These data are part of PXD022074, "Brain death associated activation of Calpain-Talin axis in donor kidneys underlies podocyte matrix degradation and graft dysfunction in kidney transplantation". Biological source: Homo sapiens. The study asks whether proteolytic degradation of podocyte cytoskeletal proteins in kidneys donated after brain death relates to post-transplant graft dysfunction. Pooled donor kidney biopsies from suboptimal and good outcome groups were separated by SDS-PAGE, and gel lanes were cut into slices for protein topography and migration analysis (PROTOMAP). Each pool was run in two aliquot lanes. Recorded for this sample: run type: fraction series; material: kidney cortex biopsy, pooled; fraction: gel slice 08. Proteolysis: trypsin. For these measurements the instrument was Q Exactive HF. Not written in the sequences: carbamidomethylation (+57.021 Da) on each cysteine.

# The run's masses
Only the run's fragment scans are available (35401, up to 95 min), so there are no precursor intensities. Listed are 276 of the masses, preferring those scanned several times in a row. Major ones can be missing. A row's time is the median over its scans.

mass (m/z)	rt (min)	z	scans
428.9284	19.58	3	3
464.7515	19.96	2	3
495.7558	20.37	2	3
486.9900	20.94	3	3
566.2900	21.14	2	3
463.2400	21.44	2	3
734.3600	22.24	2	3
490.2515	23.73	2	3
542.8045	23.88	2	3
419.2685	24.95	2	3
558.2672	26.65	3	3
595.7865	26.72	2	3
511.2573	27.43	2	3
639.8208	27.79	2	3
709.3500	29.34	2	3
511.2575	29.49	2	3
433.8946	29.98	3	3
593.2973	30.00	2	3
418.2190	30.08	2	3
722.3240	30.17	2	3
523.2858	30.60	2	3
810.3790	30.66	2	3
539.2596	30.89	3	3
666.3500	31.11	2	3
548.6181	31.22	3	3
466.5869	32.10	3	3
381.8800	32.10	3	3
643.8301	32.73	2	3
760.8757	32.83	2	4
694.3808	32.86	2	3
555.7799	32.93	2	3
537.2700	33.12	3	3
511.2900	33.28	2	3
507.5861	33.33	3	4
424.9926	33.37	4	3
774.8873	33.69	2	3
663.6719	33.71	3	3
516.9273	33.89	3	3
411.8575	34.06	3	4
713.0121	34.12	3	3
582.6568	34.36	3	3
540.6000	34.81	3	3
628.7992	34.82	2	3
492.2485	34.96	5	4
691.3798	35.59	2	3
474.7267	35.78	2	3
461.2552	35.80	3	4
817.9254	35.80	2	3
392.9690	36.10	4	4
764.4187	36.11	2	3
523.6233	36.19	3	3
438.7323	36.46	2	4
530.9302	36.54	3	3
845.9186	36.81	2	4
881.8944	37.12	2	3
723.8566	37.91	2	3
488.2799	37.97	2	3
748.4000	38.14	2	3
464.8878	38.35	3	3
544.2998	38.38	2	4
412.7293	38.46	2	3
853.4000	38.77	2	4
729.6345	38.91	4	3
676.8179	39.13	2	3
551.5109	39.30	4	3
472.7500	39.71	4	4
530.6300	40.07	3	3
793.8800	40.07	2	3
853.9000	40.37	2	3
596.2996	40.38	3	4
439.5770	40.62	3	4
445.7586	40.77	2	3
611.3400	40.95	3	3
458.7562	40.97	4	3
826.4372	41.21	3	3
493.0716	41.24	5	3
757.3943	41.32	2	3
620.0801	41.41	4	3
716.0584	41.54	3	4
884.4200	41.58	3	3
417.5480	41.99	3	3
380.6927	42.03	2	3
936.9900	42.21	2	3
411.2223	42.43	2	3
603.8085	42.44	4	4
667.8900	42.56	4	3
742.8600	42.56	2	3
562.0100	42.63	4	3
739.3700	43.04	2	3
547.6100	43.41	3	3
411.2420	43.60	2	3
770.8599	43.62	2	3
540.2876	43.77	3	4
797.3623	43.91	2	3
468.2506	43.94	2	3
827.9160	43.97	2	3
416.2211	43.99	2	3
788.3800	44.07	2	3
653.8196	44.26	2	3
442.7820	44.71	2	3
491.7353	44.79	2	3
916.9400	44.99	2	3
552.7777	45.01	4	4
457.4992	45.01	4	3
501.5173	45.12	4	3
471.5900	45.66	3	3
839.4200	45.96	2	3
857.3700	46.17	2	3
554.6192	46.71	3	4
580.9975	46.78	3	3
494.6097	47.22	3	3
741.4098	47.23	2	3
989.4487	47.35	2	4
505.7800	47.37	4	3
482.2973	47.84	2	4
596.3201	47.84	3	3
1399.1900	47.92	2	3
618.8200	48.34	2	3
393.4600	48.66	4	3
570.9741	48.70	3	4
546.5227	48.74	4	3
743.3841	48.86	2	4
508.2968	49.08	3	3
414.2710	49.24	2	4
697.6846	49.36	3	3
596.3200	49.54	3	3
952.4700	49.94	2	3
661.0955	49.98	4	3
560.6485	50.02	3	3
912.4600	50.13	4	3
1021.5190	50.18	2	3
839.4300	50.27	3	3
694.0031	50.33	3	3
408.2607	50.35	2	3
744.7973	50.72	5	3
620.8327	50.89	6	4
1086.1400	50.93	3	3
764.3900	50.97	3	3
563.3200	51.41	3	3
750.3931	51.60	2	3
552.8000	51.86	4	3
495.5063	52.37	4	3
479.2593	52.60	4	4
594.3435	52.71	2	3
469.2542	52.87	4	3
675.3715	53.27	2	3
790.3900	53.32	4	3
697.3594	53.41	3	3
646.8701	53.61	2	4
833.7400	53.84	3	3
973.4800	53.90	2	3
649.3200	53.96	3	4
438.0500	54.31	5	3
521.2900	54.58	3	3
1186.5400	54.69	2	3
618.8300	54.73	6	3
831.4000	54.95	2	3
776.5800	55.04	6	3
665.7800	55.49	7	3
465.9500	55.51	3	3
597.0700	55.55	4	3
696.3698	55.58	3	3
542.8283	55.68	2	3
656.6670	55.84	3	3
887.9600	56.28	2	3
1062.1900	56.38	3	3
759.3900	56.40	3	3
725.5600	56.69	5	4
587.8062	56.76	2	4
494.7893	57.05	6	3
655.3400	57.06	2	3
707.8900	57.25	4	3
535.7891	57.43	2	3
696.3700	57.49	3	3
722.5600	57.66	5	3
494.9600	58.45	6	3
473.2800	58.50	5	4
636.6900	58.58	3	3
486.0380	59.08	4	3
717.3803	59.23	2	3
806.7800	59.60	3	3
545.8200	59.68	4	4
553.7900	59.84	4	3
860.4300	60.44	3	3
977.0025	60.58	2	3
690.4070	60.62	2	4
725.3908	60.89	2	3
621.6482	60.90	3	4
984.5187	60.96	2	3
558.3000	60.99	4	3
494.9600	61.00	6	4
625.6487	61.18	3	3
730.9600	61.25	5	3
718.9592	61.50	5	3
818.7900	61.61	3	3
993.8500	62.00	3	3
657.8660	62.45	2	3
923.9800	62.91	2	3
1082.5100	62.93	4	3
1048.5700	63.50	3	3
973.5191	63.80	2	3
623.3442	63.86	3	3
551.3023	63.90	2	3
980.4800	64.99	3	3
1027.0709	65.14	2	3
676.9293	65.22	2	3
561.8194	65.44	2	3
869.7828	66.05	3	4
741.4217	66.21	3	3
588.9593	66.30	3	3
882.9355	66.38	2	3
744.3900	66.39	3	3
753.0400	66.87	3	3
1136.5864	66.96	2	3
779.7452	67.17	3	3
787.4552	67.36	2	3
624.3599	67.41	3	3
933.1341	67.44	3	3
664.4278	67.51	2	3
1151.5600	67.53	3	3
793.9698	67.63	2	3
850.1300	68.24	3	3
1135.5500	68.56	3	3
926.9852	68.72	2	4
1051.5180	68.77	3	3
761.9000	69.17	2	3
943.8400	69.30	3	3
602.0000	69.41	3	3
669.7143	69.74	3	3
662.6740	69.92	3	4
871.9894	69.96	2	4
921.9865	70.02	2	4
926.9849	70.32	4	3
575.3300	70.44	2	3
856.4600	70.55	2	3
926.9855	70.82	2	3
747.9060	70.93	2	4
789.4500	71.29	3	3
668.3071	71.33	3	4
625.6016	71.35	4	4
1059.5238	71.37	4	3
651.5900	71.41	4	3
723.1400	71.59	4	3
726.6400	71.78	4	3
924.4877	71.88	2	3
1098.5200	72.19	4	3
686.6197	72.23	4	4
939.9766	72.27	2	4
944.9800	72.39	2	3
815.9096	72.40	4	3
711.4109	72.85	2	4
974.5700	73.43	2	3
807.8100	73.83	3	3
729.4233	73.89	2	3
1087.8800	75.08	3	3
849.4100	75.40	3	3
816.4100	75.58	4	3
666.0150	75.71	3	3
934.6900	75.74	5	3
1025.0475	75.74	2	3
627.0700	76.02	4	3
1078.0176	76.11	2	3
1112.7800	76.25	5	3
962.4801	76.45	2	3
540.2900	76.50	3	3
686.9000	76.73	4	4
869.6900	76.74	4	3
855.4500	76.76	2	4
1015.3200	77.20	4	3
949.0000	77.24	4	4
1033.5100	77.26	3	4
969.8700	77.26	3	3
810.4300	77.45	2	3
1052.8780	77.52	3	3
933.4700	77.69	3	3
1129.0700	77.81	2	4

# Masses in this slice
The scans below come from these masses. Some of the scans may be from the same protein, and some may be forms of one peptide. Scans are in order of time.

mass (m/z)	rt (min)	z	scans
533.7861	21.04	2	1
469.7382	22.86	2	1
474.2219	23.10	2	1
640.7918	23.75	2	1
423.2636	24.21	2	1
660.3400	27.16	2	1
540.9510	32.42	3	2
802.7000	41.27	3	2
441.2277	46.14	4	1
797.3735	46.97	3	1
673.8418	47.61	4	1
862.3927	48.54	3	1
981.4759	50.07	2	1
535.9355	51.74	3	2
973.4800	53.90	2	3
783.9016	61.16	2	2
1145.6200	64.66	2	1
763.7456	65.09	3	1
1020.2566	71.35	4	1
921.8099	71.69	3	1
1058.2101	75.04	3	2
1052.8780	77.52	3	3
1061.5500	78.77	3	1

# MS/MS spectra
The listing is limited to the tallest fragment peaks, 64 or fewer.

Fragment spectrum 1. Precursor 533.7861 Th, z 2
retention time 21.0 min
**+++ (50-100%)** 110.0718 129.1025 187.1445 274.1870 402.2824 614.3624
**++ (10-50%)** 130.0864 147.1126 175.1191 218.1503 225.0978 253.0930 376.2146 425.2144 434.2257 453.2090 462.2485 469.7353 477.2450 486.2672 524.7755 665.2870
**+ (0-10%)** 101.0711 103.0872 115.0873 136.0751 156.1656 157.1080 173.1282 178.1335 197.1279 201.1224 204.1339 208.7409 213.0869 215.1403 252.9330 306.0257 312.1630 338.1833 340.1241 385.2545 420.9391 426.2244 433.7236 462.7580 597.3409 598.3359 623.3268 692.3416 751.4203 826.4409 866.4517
Peak annotations: y1 147.11; y3 402.28; y5 614.36; y6 751.42; y6++ 376.21; y7 866.45; y7++ 433.72; y8++ 477.25; b2 201.12; b4 453.21; b6 665.29; y1-H2O 129.10; y1-NH3 130.09; y3-NH3 385.25; y5-NH3 597.34; y7-NH3++ 425.21; a2 173.13; precursor-H2O++ 524.78; internal-PD 213.09; internal-DH-CO 225.10; internal-DH 253.09; internal-SDH 340.12; imm(H) 110.07
Ranked matches:
#1 LSDHPDVRK | 99%
Protein: Cytosolic 10-formyltetrahydrofolate dehydrogenase (ALDH1L1, O75891)

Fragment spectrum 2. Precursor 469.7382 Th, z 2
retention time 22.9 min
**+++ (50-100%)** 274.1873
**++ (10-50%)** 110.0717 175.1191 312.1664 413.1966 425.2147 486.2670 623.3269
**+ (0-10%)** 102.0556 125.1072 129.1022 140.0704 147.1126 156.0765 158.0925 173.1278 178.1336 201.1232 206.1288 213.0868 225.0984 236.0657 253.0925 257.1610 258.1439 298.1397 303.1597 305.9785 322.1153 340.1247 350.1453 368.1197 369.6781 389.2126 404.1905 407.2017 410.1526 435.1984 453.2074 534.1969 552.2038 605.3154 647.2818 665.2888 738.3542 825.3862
Compared with scan 1, this peptide measures about 128.10 Da lighter. Shared peaks include that scan's b2, b4 and b6. Moved by the same mass, divided by the ion's charge: that scan's y3 to 274.19 (y2 here), y5 to 486.27 (y4 here), y6 to 623.33 (y5 here), y6++ to 312.17 (y5++ here), y7 to 738.35 (y6 here).
Peak annotations: y1 175.12; y2 274.19; y3 389.21; y4 486.27; y5 623.33; y5++ 312.17; y6 738.35; y6++ 369.68; y7 825.39; y7++ 413.20; b2 201.12; b4 453.21; b6 665.29; y1-NH3 158.09; y2-NH3 257.16; y5-H2O 605.32; y5-H2O++ 303.16; y7-H2O++ 404.19; b3-H2O 298.14; b4-H2O 435.20; b6-H2O 647.28; a2 173.13; a4 425.21; internal-PD 213.09; internal-DH-CO 225.10; internal-DH 253.09; internal-SDH-H2O 322.12; internal-SDH 340.12; internal-DHP 350.15; imm(H) 110.07
Ranked matches:
#1 LSDHPDVR | 99%
Protein: Cytosolic 10-formyltetrahydrofolate dehydrogenase (ALDH1L1, O75891)

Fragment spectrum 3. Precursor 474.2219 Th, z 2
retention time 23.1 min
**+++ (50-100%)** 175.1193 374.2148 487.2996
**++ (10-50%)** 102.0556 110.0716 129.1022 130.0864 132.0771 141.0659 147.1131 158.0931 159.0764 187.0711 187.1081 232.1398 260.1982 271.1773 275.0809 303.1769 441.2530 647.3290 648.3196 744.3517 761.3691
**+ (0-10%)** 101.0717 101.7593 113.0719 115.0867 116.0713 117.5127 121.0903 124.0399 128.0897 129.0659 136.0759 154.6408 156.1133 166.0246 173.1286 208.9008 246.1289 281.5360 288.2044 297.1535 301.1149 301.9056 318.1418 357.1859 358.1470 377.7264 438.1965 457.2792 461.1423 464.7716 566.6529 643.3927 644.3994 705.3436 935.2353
Peak annotations: y1 175.12; y2 232.14; y3 303.18; y4 374.21; y5 487.30; y6 647.33; y7 761.37; b2 187.07; b3 301.11; b4 461.14; y1-NH3 158.09; y4-NH3 357.19; y7-NH3 744.35; a2 159.08; internal-AG-CO 101.07; internal-AG 129.07; internal-NC 275.08; imm(E) 102.06
Ranked matches:
#1 GENCIAAGR | 99%
Protein: Cytosolic 10-formyltetrahydrofolate dehydrogenase (ALDH1L1, O75891) (or a close relative)

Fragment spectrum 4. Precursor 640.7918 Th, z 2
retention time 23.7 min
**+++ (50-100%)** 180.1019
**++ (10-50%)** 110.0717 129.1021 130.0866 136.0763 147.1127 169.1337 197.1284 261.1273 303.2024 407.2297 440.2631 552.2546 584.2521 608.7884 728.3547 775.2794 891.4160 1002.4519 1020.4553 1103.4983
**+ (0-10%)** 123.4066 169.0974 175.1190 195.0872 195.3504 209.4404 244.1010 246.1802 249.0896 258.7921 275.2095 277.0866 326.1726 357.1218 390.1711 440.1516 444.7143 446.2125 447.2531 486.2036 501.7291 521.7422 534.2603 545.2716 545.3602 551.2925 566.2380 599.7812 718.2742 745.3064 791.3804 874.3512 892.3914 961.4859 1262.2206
Peak annotations: y1 147.11; y2 246.18; y3 303.20; y4 440.26; y6 728.35; y7 891.42; y7++ 446.21; y8 1020.46; y9++ 584.25; b2 261.13; b3 390.17; y1-H2O 129.10; y1-NH3 130.09; y5-NH3 551.29; y8-H2O 1002.45; y8-H2O++ 501.73; y9-CH4SO 1103.50; y9-CH4SO++ 552.25; b2-CH4SO 197.13; b3-CH4SO 326.17; internal-HG 195.09; internal-M(ox)E-CO 249.09; internal-M(ox)E 277.09; internal-M(ox)EY 440.15; imm(H) 110.07; imm(Y) 136.08
Ranked matches:
#1 LM(ox)EYCQHGVK | 99%
Protein: Cytosolic 10-formyltetrahydrofolate dehydrogenase (ALDH1L1, O75891)

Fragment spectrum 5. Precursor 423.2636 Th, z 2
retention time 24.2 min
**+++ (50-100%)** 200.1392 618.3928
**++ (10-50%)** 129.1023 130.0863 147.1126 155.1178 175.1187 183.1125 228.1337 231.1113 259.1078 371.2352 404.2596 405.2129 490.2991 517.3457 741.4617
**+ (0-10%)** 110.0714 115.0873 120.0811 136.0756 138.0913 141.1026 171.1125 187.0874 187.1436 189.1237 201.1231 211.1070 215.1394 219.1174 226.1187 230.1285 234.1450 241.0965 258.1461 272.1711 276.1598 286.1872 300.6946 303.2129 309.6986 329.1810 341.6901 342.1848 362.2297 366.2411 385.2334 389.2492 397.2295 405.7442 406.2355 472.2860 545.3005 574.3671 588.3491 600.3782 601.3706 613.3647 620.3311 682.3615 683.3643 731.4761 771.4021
Peak annotations: y1 147.11; y2 303.21; y3 404.26; y4 517.35; y5 618.39; y5++ 309.70; y6 731.48; y6++ 366.24; b2 228.13; b3 329.18; y1-H2O 129.10; y1-NH3 130.09; y2-NH3 286.19; y5-H2O 600.38; y5-NH3 601.37; y5-H2O++ 300.69; b2-NH3 211.11; a2 200.14; internal-LT-CO 187.14; internal-LT 215.14; internal-TLTR 472.29
Ranked matches:
#1 NLTLTRK | 99%
Protein: Cytosolic 10-formyltetrahydrofolate dehydrogenase (ALDH1L1, O75891)

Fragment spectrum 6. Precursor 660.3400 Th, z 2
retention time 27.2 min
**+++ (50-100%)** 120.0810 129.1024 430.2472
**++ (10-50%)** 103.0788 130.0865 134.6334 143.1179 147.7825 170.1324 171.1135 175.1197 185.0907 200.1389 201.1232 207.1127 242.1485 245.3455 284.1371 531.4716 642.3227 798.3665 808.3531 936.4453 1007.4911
Peak annotations: y1 175.12; y7 808.35; y8 936.45; y9 1007.49; b2 171.11; b3 242.15; a2 143.12; imm(F) 120.08
Ranked matches:
#1 AVAAAKDAFENGR | 99%
Protein: Cytosolic 10-formyltetrahydrofolate dehydrogenase (ALDH1L1, O75891)

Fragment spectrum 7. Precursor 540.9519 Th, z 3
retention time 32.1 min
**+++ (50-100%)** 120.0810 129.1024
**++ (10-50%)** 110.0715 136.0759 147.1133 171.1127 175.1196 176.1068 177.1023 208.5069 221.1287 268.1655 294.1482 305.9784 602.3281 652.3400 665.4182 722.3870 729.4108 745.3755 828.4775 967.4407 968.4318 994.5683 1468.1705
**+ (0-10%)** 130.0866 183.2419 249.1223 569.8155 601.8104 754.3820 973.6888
Peak annotations: y1 147.11; y2 294.15; y6 729.41; y7 828.48; y11++ 601.81; y12++ 652.34; y14++ 754.38; b2 171.11; y1-H2O 129.10; y1-NH3 130.09; y9-CH4SO 994.57; y11-CH4SO++ 569.82; y14-CH4SO++ 722.39; y14-H2O++ 745.38; internal-FT-CO 221.13; internal-FT 249.12; imm(H) 110.07; imm(F) 120.08
Ranked matches:
#1 IGFTGSTEVGKHIM(ox)K | 99%
Protein: Cytosolic 10-formyltetrahydrofolate dehydrogenase (ALDH1L1, O75891)

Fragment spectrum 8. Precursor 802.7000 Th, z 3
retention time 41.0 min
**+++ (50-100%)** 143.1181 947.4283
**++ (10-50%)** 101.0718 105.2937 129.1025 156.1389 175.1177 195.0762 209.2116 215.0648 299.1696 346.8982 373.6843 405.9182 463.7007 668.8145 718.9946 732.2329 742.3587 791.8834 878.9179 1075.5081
Peak annotations: y1 175.12; y9 947.43; y10 1075.51; y12++ 668.81; y13++ 742.36; y14++ 791.88; y16++ 878.92; b3 299.17; a2 143.12
Ranked matches:
#1 AVQM(ox)GM(ox)SSVFFNKGENCIAAGR | 90%
Protein: Cytosolic 10-formyltetrahydrofolate dehydrogenase (ALDH1L1, O75891)

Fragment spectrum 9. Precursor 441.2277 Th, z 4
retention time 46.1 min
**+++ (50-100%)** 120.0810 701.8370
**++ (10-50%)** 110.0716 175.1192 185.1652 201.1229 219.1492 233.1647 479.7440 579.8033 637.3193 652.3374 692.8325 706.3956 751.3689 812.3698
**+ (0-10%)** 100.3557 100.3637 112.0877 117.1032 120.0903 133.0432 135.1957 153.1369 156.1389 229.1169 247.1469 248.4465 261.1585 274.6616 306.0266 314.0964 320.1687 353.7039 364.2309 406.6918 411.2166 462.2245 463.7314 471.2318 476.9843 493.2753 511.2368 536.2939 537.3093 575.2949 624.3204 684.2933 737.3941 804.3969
Peak annotations: y1 175.12; y5 706.40; y5++ 353.70; y6++ 411.22; y7++ 479.74; y7+++ 320.17; y8++ 536.29; y9++ 579.80; y10++ 637.32; y11++ 701.84; y12++ 751.37; b2 261.16; b8++ 471.23; y6-NH3 804.40; y11-H2O++ 692.83; a2 233.16; internal-SI 201.12; internal-VE 229.12; imm(H) 110.07; imm(R-NH3) 112.09; imm(F) 120.08
Ranked matches:
#1 LFVEDSIHDEFVRR | 99%
Protein: Cytosolic 10-formyltetrahydrofolate dehydrogenase (ALDH1L1, O75891)

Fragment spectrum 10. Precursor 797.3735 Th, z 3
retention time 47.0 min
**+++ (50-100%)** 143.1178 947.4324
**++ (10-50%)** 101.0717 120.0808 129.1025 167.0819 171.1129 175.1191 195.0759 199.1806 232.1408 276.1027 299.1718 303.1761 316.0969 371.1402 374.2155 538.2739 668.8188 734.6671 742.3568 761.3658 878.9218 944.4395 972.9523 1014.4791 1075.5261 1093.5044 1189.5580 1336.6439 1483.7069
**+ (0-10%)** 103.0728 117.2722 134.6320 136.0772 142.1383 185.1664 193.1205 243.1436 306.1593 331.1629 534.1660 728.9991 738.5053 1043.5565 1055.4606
Against scan 8, this peptide measures about 15.98 Da lighter. The peaks in common include scan 8's b3, y1, y9, y10, y12++, y13++ and y16++.
Peak annotations: y1 175.12; y2 232.14; y3 303.18; y4 374.22; y7 761.37; y9 947.43; y10 1075.53; y10++ 538.27; y11 1189.56; y12 1336.64; y12++ 668.82; y13 1483.71; y13++ 742.36; y16++ 878.92; y17++ 944.44; y18++ 972.95; b2 171.11; b3 299.17; a2 143.12; internal-NK 243.14; internal-QM(ox) 276.10; imm(Q) 101.07; imm(F) 120.08
Ranked matches:
#1 AVQM(ox)GMSSVFFNKGENCIAAGR | 99%
Protein: Cytosolic 10-formyltetrahydrofolate dehydrogenase (ALDH1L1, O75891)

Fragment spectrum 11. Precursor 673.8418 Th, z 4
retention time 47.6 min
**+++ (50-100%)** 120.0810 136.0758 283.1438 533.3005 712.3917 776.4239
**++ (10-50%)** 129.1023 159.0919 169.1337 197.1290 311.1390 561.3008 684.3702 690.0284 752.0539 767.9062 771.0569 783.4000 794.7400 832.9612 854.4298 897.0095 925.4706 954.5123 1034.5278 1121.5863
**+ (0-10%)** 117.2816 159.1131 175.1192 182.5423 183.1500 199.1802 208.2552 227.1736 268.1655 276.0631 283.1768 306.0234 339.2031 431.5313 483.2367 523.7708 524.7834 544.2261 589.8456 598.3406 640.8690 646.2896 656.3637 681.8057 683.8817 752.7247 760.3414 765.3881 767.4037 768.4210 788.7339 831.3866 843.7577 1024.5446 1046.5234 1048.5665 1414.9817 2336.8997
Peak annotations: y1 175.12; y9++ 533.30; y10++ 589.85; y12++ 683.88; y13++ 712.39; y14++ 776.42; y15++ 832.96; y16++ 897.01; y16+++ 598.34; y17++ 954.51; y18++ 1034.53; y18+++ 690.03; y19+++ 752.05; y20+++ 771.06; y21+++ 794.74; y22+++ 843.76; b2 311.14; y9-NH3 1048.57; y9-NH3++ 524.78; y14-H2O++ 767.40; y14-NH3++ 767.91; a2 283.14; internal-CD 276.06; imm(F) 120.08; imm(Y) 136.08; imm(W) 159.09
Ranked matches:
#1 YFAGWCDKIQGSTIPINQARPNR | 99%
Protein: Cytosolic 10-formyltetrahydrofolate dehydrogenase (ALDH1L1, O75891) (or a close relative)
Probable co-eluting peptide: ILPVAASYSAVTR (2+, m/z 674.38): b2 227.17; y7 783.40; y8 854.43; y9 925.47; y10 1024.54; y11 1121.59

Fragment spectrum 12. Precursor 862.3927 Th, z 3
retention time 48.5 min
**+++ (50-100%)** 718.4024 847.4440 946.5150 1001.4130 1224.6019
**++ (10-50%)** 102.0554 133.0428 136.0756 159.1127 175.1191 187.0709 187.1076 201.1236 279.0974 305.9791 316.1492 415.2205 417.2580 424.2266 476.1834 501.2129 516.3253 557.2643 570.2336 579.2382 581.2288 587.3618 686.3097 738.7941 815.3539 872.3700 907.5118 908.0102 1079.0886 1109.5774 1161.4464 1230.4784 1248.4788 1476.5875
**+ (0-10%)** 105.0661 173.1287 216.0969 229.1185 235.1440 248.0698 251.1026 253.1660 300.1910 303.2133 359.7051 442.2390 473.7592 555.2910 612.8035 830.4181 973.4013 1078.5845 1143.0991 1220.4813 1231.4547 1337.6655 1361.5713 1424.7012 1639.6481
Peak annotations: y1 175.12; y2 303.21; y3 417.26; y4 516.33; y5 587.36; y6 718.40; y6++ 359.71; y7 847.44; y7++ 424.23; y8 946.52; y8++ 473.76; y9 1109.58; y9++ 555.29; y10 1224.60; y10++ 612.80; b4 442.24; b5 557.26; b6 686.31; b7 815.35; b8 872.37; b9 1001.41; b9++ 501.21; b10 1161.45; b10++ 581.23; b11 1248.48; b12 1361.57; b13 1476.59; b13++ 738.79; b14 1639.65; y7-NH3 830.42; y7-H2O++ 415.22; b2-NH3 253.17; b11-H2O 1230.48; b11-NH3 1231.45; a11 1220.48; internal-SI-CO 173.13; internal-EG 187.07; internal-SI 201.12; internal-ID 229.12; internal-CS 248.07; internal-DY-CO 251.10; internal-DY 279.10; internal-SID 316.15; internal-CSID 476.18; imm(E) 102.06; imm(C(cam)) 133.04; imm(Y) 136.08
Ranked matches:
#1 LRGDDEEGECSIDYVEMAVNKR | 99%
Protein: Cytosolic 10-formyltetrahydrofolate dehydrogenase (ALDH1L1, O75891)

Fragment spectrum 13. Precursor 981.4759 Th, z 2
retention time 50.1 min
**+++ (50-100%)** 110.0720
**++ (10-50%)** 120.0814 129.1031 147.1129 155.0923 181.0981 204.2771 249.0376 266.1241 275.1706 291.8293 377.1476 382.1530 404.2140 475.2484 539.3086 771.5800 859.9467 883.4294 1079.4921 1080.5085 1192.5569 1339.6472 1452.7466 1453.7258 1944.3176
Peak annotations: y1 147.11; y3 275.17; y4 404.21; y5 475.25; y11 1079.49; y13 1339.65; y14 1452.75; b3 382.15; y1-H2O 129.10; b2-CH4SO 181.10; internal-HQ 266.12; imm(H) 110.07; imm(F) 120.08
Ranked matches:
#1 M(ox)PHQLFIGGEFVDAEGAK | 90%
Protein: Cytosolic 10-formyltetrahydrofolate dehydrogenase (ALDH1L1, O75891)

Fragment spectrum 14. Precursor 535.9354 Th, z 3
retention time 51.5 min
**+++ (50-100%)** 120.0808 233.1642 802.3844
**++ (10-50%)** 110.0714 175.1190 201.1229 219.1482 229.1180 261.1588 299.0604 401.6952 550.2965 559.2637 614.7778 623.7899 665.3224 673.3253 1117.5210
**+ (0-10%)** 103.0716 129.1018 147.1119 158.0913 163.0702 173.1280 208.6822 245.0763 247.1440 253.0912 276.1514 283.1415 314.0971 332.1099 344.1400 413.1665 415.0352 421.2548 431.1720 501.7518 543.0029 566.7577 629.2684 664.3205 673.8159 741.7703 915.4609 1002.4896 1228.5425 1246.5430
Compared with scan 9, the neutral mass is about 156.10 Da lighter. Shared peaks include that scan's b2 and y1. Moved by the same mass, divided by the ion's charge: that scan's y5 to 550.30 (y4 here), y7++ to 401.70 (y6++ here), y9++ to 501.75 (y8++ here), y10++ to 559.26 (y9++ here), y11++ to 623.79 (y10++ here).
Peak annotations: y1 175.12; y3 421.25; y4 550.30; y5 665.32; y6 802.38; y6++ 401.70; y7 915.46; y8 1002.49; y8++ 501.75; y9 1117.52; y9++ 559.26; y10++ 623.79; y11++ 673.33; b2 261.16; y1-NH3 158.09; y10-H2O 1228.54; y10-H2O++ 614.78; y11-H2O++ 664.32; a2 233.16; internal-SI-CO 173.13; internal-SI 201.12; internal-FV-CO 219.15; internal-VE 229.12; internal-ED 245.08; internal-FV 247.14; internal-HD 253.09; internal-EDS-H2O 314.10; internal-EDS 332.11; imm(H) 110.07; imm(F) 120.08
Ranked matches:
#1 LFVEDSIHDEFVR | 99%
Protein: Cytosolic 10-formyltetrahydrofolate dehydrogenase (ALDH1L1, O75891)

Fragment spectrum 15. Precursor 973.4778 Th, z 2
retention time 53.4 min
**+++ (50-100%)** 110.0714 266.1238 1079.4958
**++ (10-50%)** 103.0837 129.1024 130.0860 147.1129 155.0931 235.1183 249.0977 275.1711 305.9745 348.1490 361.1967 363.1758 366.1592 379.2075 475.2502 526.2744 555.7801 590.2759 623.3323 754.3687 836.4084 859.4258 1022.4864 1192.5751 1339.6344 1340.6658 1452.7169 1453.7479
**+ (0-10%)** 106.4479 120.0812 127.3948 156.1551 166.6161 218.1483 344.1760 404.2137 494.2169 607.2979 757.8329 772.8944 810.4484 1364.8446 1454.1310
Compared with scan 13, the neutral mass is about 16.00 Da lighter. The peaks in common include that scan's y1, y3, y4, y5, y11, y13 and y14. Moved by the same mass: scan 13's b3 to 366.16.
Peak annotations: y1 147.11; y2 218.15; y3 275.17; y4 404.21; y5 475.25; y6 590.28; y8 836.41; y10 1022.49; y11 1079.50; y12 1192.58; y13 1339.63; y14 1452.72; y16++ 859.43; b3 366.16; b4 494.22; b5 607.30; b6 754.37; b10++ 555.78; y1-H2O 129.10; y1-NH3 130.09; b3-H2O 348.15; internal-PH 235.12; internal-HQ 266.12; internal-PHQ 363.18; internal-HQL 379.21; internal-HQLF 526.27; internal-PHQLF 623.33; imm(H) 110.07; imm(F) 120.08
Ranked matches:
#1 MPHQLFIGGEFVDAEGAK | 99%
Protein: Cytosolic 10-formyltetrahydrofolate dehydrogenase (ALDH1L1, O75891)

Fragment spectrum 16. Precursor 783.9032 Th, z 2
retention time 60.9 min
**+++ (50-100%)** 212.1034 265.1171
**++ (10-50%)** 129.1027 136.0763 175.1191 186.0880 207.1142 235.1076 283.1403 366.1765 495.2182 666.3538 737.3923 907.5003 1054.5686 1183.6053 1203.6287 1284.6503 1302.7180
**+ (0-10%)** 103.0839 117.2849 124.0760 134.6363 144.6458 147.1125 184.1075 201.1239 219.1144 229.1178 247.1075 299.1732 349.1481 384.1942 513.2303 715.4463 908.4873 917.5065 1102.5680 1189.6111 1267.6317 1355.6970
Peak annotations: y1 175.12; y6 666.35; y7 737.39; y9 907.50; y10 1054.57; y11 1183.61; y12 1284.65; y13 1355.70; b2 212.10; b3 283.14; b5 513.23; y12-NH3 1267.63; b4-H2O 366.18; b5-H2O 495.22; a2 184.11; internal-NA 186.09
Ranked matches:
#1 (+26)-ANATEFGLASGVFTR | 85%
Protein: Cytosolic 10-formyltetrahydrofolate dehydrogenase (ALDH1L1, O75891)

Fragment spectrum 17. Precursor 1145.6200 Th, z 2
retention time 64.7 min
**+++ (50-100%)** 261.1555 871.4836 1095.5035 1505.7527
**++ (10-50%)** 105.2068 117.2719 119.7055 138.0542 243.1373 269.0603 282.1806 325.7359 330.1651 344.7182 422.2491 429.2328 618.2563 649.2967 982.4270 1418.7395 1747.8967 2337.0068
Peak annotations: y2 261.16; y5 649.30; y8 982.43; y9 1095.50; y12 1418.74; y13 1505.75; y16 1747.90; b4 429.23; b9 871.48; b3-H2O 282.18; internal-SLE 330.17
Ranked matches:
#1 VSLELGGKSPLIIFADCDLNK via the M+1 peak | 90%
Protein: Cytosolic 10-formyltetrahydrofolate dehydrogenase (ALDH1L1, O75891)

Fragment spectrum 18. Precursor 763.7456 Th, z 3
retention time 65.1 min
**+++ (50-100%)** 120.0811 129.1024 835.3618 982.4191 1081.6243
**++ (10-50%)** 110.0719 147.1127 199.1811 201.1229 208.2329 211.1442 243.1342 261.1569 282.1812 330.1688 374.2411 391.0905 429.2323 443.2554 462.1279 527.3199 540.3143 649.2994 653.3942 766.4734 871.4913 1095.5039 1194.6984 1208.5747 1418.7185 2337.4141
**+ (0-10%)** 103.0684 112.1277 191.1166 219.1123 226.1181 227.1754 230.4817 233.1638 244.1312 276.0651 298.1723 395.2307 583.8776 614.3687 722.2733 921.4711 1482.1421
Peak annotations: y1 147.11; y2 261.16; y3 374.24; y5 649.30; y7 835.36; y8 982.42; y9 1095.50; y10 1208.57; y12 1418.72; b4 429.23; b9 871.49; b11 1081.62; b12 1194.70; y1-H2O 129.10; y2-NH3 244.13; b3-H2O 282.18; internal-FA-CO 191.12; internal-LI-CO 199.18; internal-SL 201.12; internal-PL 211.14; internal-FA 219.11; internal-LI 227.18; internal-LE 243.13; internal-DC 276.07; internal-DCD 391.09; internal-ADCD 462.13; imm(F) 120.08
Ranked matches:
#1 VSLELGGKSPLIIFADCDLNK | 99%
Protein: Cytosolic 10-formyltetrahydrofolate dehydrogenase (ALDH1L1, O75891)

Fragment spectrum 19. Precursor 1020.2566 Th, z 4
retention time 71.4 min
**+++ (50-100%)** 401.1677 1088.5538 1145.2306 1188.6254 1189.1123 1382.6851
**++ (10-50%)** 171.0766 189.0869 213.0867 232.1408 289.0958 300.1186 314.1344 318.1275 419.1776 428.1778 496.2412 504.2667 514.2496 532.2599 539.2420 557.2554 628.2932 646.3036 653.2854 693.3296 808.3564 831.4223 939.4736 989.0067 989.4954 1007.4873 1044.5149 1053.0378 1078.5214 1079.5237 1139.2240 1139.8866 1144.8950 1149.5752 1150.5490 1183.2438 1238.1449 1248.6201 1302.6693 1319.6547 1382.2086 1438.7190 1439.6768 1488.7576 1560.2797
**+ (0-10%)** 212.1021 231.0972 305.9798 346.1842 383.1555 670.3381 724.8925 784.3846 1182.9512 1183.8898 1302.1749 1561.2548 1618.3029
Peak annotations: y2 232.14; y3 346.18; y6 693.33; y7 808.36; y9 1007.49; y10 1078.52; y11 1149.58; y12 1248.62; y13 1319.65; y16++ 831.42; y18++ 939.47; y19++ 989.01; y20++ 1053.04; y21++ 1088.55; y23++ 1188.63; y24++ 1238.14; y25++ 1302.17; y26++ 1382.21; y27++ 1438.72; y30++ 1560.28; y33+++ 1144.90; b2 189.09; b3 318.13; b4 419.18; b5 532.26; b6 646.30; y9-H2O 989.50; y13-NH3 1302.67; y20-NH3++ 1044.51; b2-H2O 171.08; b3-H2O 300.12; b4-H2O 401.17; b5-H2O 514.25; b6-H2O 628.29; a5 504.27; internal-NP 212.10; internal-ET-H2O 213.09; internal-ET 231.10; internal-CQ 289.10; internal-PTD 314.13; internal-NPTD 428.18; internal-PTDGSV 557.26; y10 iso1 1079.52; y33+++ iso1 1145.23
Ranked matches:
#1 TSETINPTDGSVICQVSLAQVTDVDKAVAAAKDAFENGR | 99%
Protein: Cytosolic 10-formyltetrahydrofolate dehydrogenase (ALDH1L1, O75891)

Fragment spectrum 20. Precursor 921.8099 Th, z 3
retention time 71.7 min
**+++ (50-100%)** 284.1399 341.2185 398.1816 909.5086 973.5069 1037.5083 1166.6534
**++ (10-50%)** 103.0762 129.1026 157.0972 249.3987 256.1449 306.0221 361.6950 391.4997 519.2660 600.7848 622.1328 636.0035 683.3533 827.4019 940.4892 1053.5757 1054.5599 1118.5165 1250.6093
Peak annotations: y8 1037.51; y8++ 519.27; y9++ 600.78; b5++ 256.14; b8 827.40; b9 940.49; b10 1053.58; b11 1166.65; y1-H2O 129.10; y8-CH4SO 973.51; y10-CH4SO 1250.61; internal-PWN 398.18
Ranked matches:
#1 KEPVGVCGIIIPWNYPLM(ox)M(ox)LSWK | 90%
Protein: Cytosolic 10-formyltetrahydrofolate dehydrogenase (ALDH1L1, O75891)

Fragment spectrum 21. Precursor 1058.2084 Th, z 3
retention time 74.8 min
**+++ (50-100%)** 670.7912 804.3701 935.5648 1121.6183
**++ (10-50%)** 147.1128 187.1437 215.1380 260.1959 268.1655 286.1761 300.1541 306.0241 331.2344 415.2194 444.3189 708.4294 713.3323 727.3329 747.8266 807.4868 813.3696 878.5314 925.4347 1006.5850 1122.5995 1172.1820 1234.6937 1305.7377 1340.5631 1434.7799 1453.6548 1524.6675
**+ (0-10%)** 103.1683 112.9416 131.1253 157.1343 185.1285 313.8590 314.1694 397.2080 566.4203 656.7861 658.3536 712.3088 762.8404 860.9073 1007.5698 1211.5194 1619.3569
Peak annotations: y1 147.11; y2 260.20; y3 331.23; y4 444.32; y6 708.43; y7 807.49; y8 878.53; y9 935.56; y10 1006.59; y11 1121.62; y12 1234.69; y13 1305.74; y14 1434.78; b2 185.13; b3 300.15; b10 1211.52; b11 1340.56; b11++ 670.79; b12 1453.65; b12++ 727.33; b13++ 762.84; b14++ 813.37; b14-H2O++ 804.37; b15-H2O++ 860.91; b16-H2O++ 925.43; a2 157.13; internal-TI-CO 187.14; internal-TI 215.14; internal-LAT-H2O 268.17; internal-LAT 286.18; internal-ELA 314.17; internal-ELAT 415.22
Ranked matches:
#1 LADLM(ox)EQHQEELATIEALDAGAVYTLALK | 99%
Protein: Cytosolic 10-formyltetrahydrofolate dehydrogenase (ALDH1L1, O75891)

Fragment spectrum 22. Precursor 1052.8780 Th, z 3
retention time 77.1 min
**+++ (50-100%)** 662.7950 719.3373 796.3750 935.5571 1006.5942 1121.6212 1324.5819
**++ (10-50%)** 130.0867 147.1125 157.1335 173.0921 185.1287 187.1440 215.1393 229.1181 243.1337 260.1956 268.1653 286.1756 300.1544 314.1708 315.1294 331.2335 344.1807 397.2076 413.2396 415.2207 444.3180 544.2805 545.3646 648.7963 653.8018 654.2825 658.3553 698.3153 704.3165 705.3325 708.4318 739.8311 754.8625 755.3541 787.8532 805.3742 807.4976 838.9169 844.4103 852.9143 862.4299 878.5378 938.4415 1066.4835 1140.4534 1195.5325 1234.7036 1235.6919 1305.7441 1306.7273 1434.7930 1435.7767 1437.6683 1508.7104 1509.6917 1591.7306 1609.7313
Compared with scan 21, this peptide measures about 15.99 Da lighter. Recurring here: that scan's y7, y8, y9, y10, y11, y12, y13 and y14. Moved by the same mass, divided by the ion's charge: that scan's b10 to 1195.53, b11 to 1324.58, b11++ to 662.80, b12 to 1437.67, b12++ to 719.34.
Peak annotations: y1 147.11; y2 260.20; y3 331.23; y4 444.32; y5 545.36; y6 708.43; y7 807.50; y8 878.54; y9 935.56; y10 1006.59; y11 1121.62; y12 1234.70; y13 1305.74; y14 1434.79; b2 185.13; b3 300.15; b4 413.24; b5 544.28; b8 938.44; b10 1195.53; b11 1324.58; b11++ 662.80; b12 1437.67; b12++ 719.34; b13 1508.71; b13++ 754.86; b14++ 805.37; y1-NH3 130.09; b11-NH3++ 654.28; b14-H2O 1591.73; b14-H2O++ 796.38; b15-H2O++ 852.91; a2 157.13; internal-AT 173.09; internal-TI-CO 187.14; internal-TI 215.14; internal-DL 229.12; internal-EL 243.13; internal-LAT-H2O 268.17; internal-LAT 286.18; internal-ELA 314.17; internal-DAGA 315.13; internal-TIE 344.18; internal-ELAT 415.22
Ranked matches:
#1 LADLMEQHQEELATIEALDAGAVYTLALK | 99%
Protein: Cytosolic 10-formyltetrahydrofolate dehydrogenase (ALDH1L1, O75891)

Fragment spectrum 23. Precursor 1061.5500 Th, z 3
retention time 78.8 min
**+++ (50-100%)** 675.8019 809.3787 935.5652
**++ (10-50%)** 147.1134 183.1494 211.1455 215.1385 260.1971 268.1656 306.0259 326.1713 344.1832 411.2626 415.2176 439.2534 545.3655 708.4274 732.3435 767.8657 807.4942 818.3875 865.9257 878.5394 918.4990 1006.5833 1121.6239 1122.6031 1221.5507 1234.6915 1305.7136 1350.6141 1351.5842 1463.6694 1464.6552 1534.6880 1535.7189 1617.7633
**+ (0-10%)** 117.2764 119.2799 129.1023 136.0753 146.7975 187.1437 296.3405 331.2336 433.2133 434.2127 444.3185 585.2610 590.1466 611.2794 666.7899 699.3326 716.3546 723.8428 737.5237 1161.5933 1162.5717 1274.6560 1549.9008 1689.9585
Relative to scan 22, the neutral mass is about 26.02 Da heavier. Shared peaks include scan 22's y5, y6, y7, y8, y9, y10, y11 and y12. Moved by the same mass: that scan's b2 to 211.15, b3 to 326.17, b4 to 439.25, b10 to 1221.55, b11 to 1350.61.
Peak annotations: y1 147.11; y2 260.20; y3 331.23; y4 444.32; y5 545.37; y6 708.43; y7 807.49; y8 878.54; y9 935.57; y10 1006.58; y11 1121.62; y12 1234.69; b2 211.15; b3 326.17; b4 439.25; b6 699.33; b10 1221.55; b10++ 611.28; b11 1350.61; b11++ 675.80; b12 1463.67; b12++ 732.34; b13++ 767.87; b14++ 818.39; y1-H2O 129.10; b7-H2O 809.38; b11-H2O++ 666.79; b12-NH3++ 723.84; b14-H2O 1617.76; b15-H2O++ 865.93; a2 183.15; a4 411.26; internal-TI-CO 187.14; internal-TI 215.14; internal-TIE 344.18; internal-ELAT 415.22; imm(Y) 136.08
Ranked matches:
#1 (+26)-LADLMEQHQEELATIEALDAGAVYTLALK | 80%
Protein: Cytosolic 10-formyltetrahydrofolate dehydrogenase (ALDH1L1, O75891), if the peptide is right

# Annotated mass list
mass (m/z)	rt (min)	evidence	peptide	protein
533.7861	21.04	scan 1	LSDHPDVRK	ALDH1L1
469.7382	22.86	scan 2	LSDHPDVR	ALDH1L1
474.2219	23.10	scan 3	GENCIAAGR	ALDH1L1 (or a close relative)
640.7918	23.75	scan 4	LM(ox)EYCQHGVK	ALDH1L1
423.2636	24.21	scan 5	NLTLTRK	ALDH1L1
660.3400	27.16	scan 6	AVAAAKDAFENGR	ALDH1L1
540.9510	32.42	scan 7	IGFTGSTEVGKHIM(ox)K	ALDH1L1
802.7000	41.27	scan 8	AVQM(ox)GM(ox)SSVFFNKGENCIAAGR	ALDH1L1
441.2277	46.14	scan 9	LFVEDSIHDEFVRR	ALDH1L1
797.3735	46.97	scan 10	AVQM(ox)GMSSVFFNKGENCIAAGR	ALDH1L1
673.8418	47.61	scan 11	YFAGWCDKIQGSTIPINQARPNR	ALDH1L1 (or a close relative)
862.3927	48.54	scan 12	LRGDDEEGECSIDYVEMAVNKR	ALDH1L1
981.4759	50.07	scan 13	M(ox)PHQLFIGGEFVDAEGAK	ALDH1L1
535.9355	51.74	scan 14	LFVEDSIHDEFVR	ALDH1L1
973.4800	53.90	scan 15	MPHQLFIGGEFVDAEGAK	ALDH1L1
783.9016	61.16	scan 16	(+26)-ANATEFGLASGVFTR	ALDH1L1
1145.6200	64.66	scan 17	VSLELGGKSPLIIFADCDLNK via the M+1 peak	ALDH1L1
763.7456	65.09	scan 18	VSLELGGKSPLIIFADCDLNK	ALDH1L1
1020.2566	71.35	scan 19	TSETINPTDGSVICQVSLAQVTDVDKAVAAAKDAFENGR	ALDH1L1
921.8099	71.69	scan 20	KEPVGVCGIIIPWNYPLM(ox)M(ox)LSWK	ALDH1L1
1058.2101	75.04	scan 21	LADLM(ox)EQHQEELATIEALDAGAVYTLALK	ALDH1L1
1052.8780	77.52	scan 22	LADLMEQHQEELATIEALDAGAVYTLALK	ALDH1L1
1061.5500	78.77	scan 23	(+26)-LADLMEQHQEELATIEALDAGAVYTLALK (uncertain)	ALDH1L1, if the peptide is right

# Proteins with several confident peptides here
- Scans 1, 2, 3, 4, 5, 6, 7, 8, 9, 10, 11, 12, 13, 14, 15, 16, 17, 18, 19, 20, 21 and 22: 18 peptides of Cytosolic 10-formyltetrahydrofolate dehydrogenase (ALDH1L1, O75891). These scans cover residues 395-416, 420-476, 492-520, 532-583, 637-660, 670-726, 758-767 and 827-841 of its 902 residues. 2 of the peptides could also come from a close relative. Scan 23 may belong here too.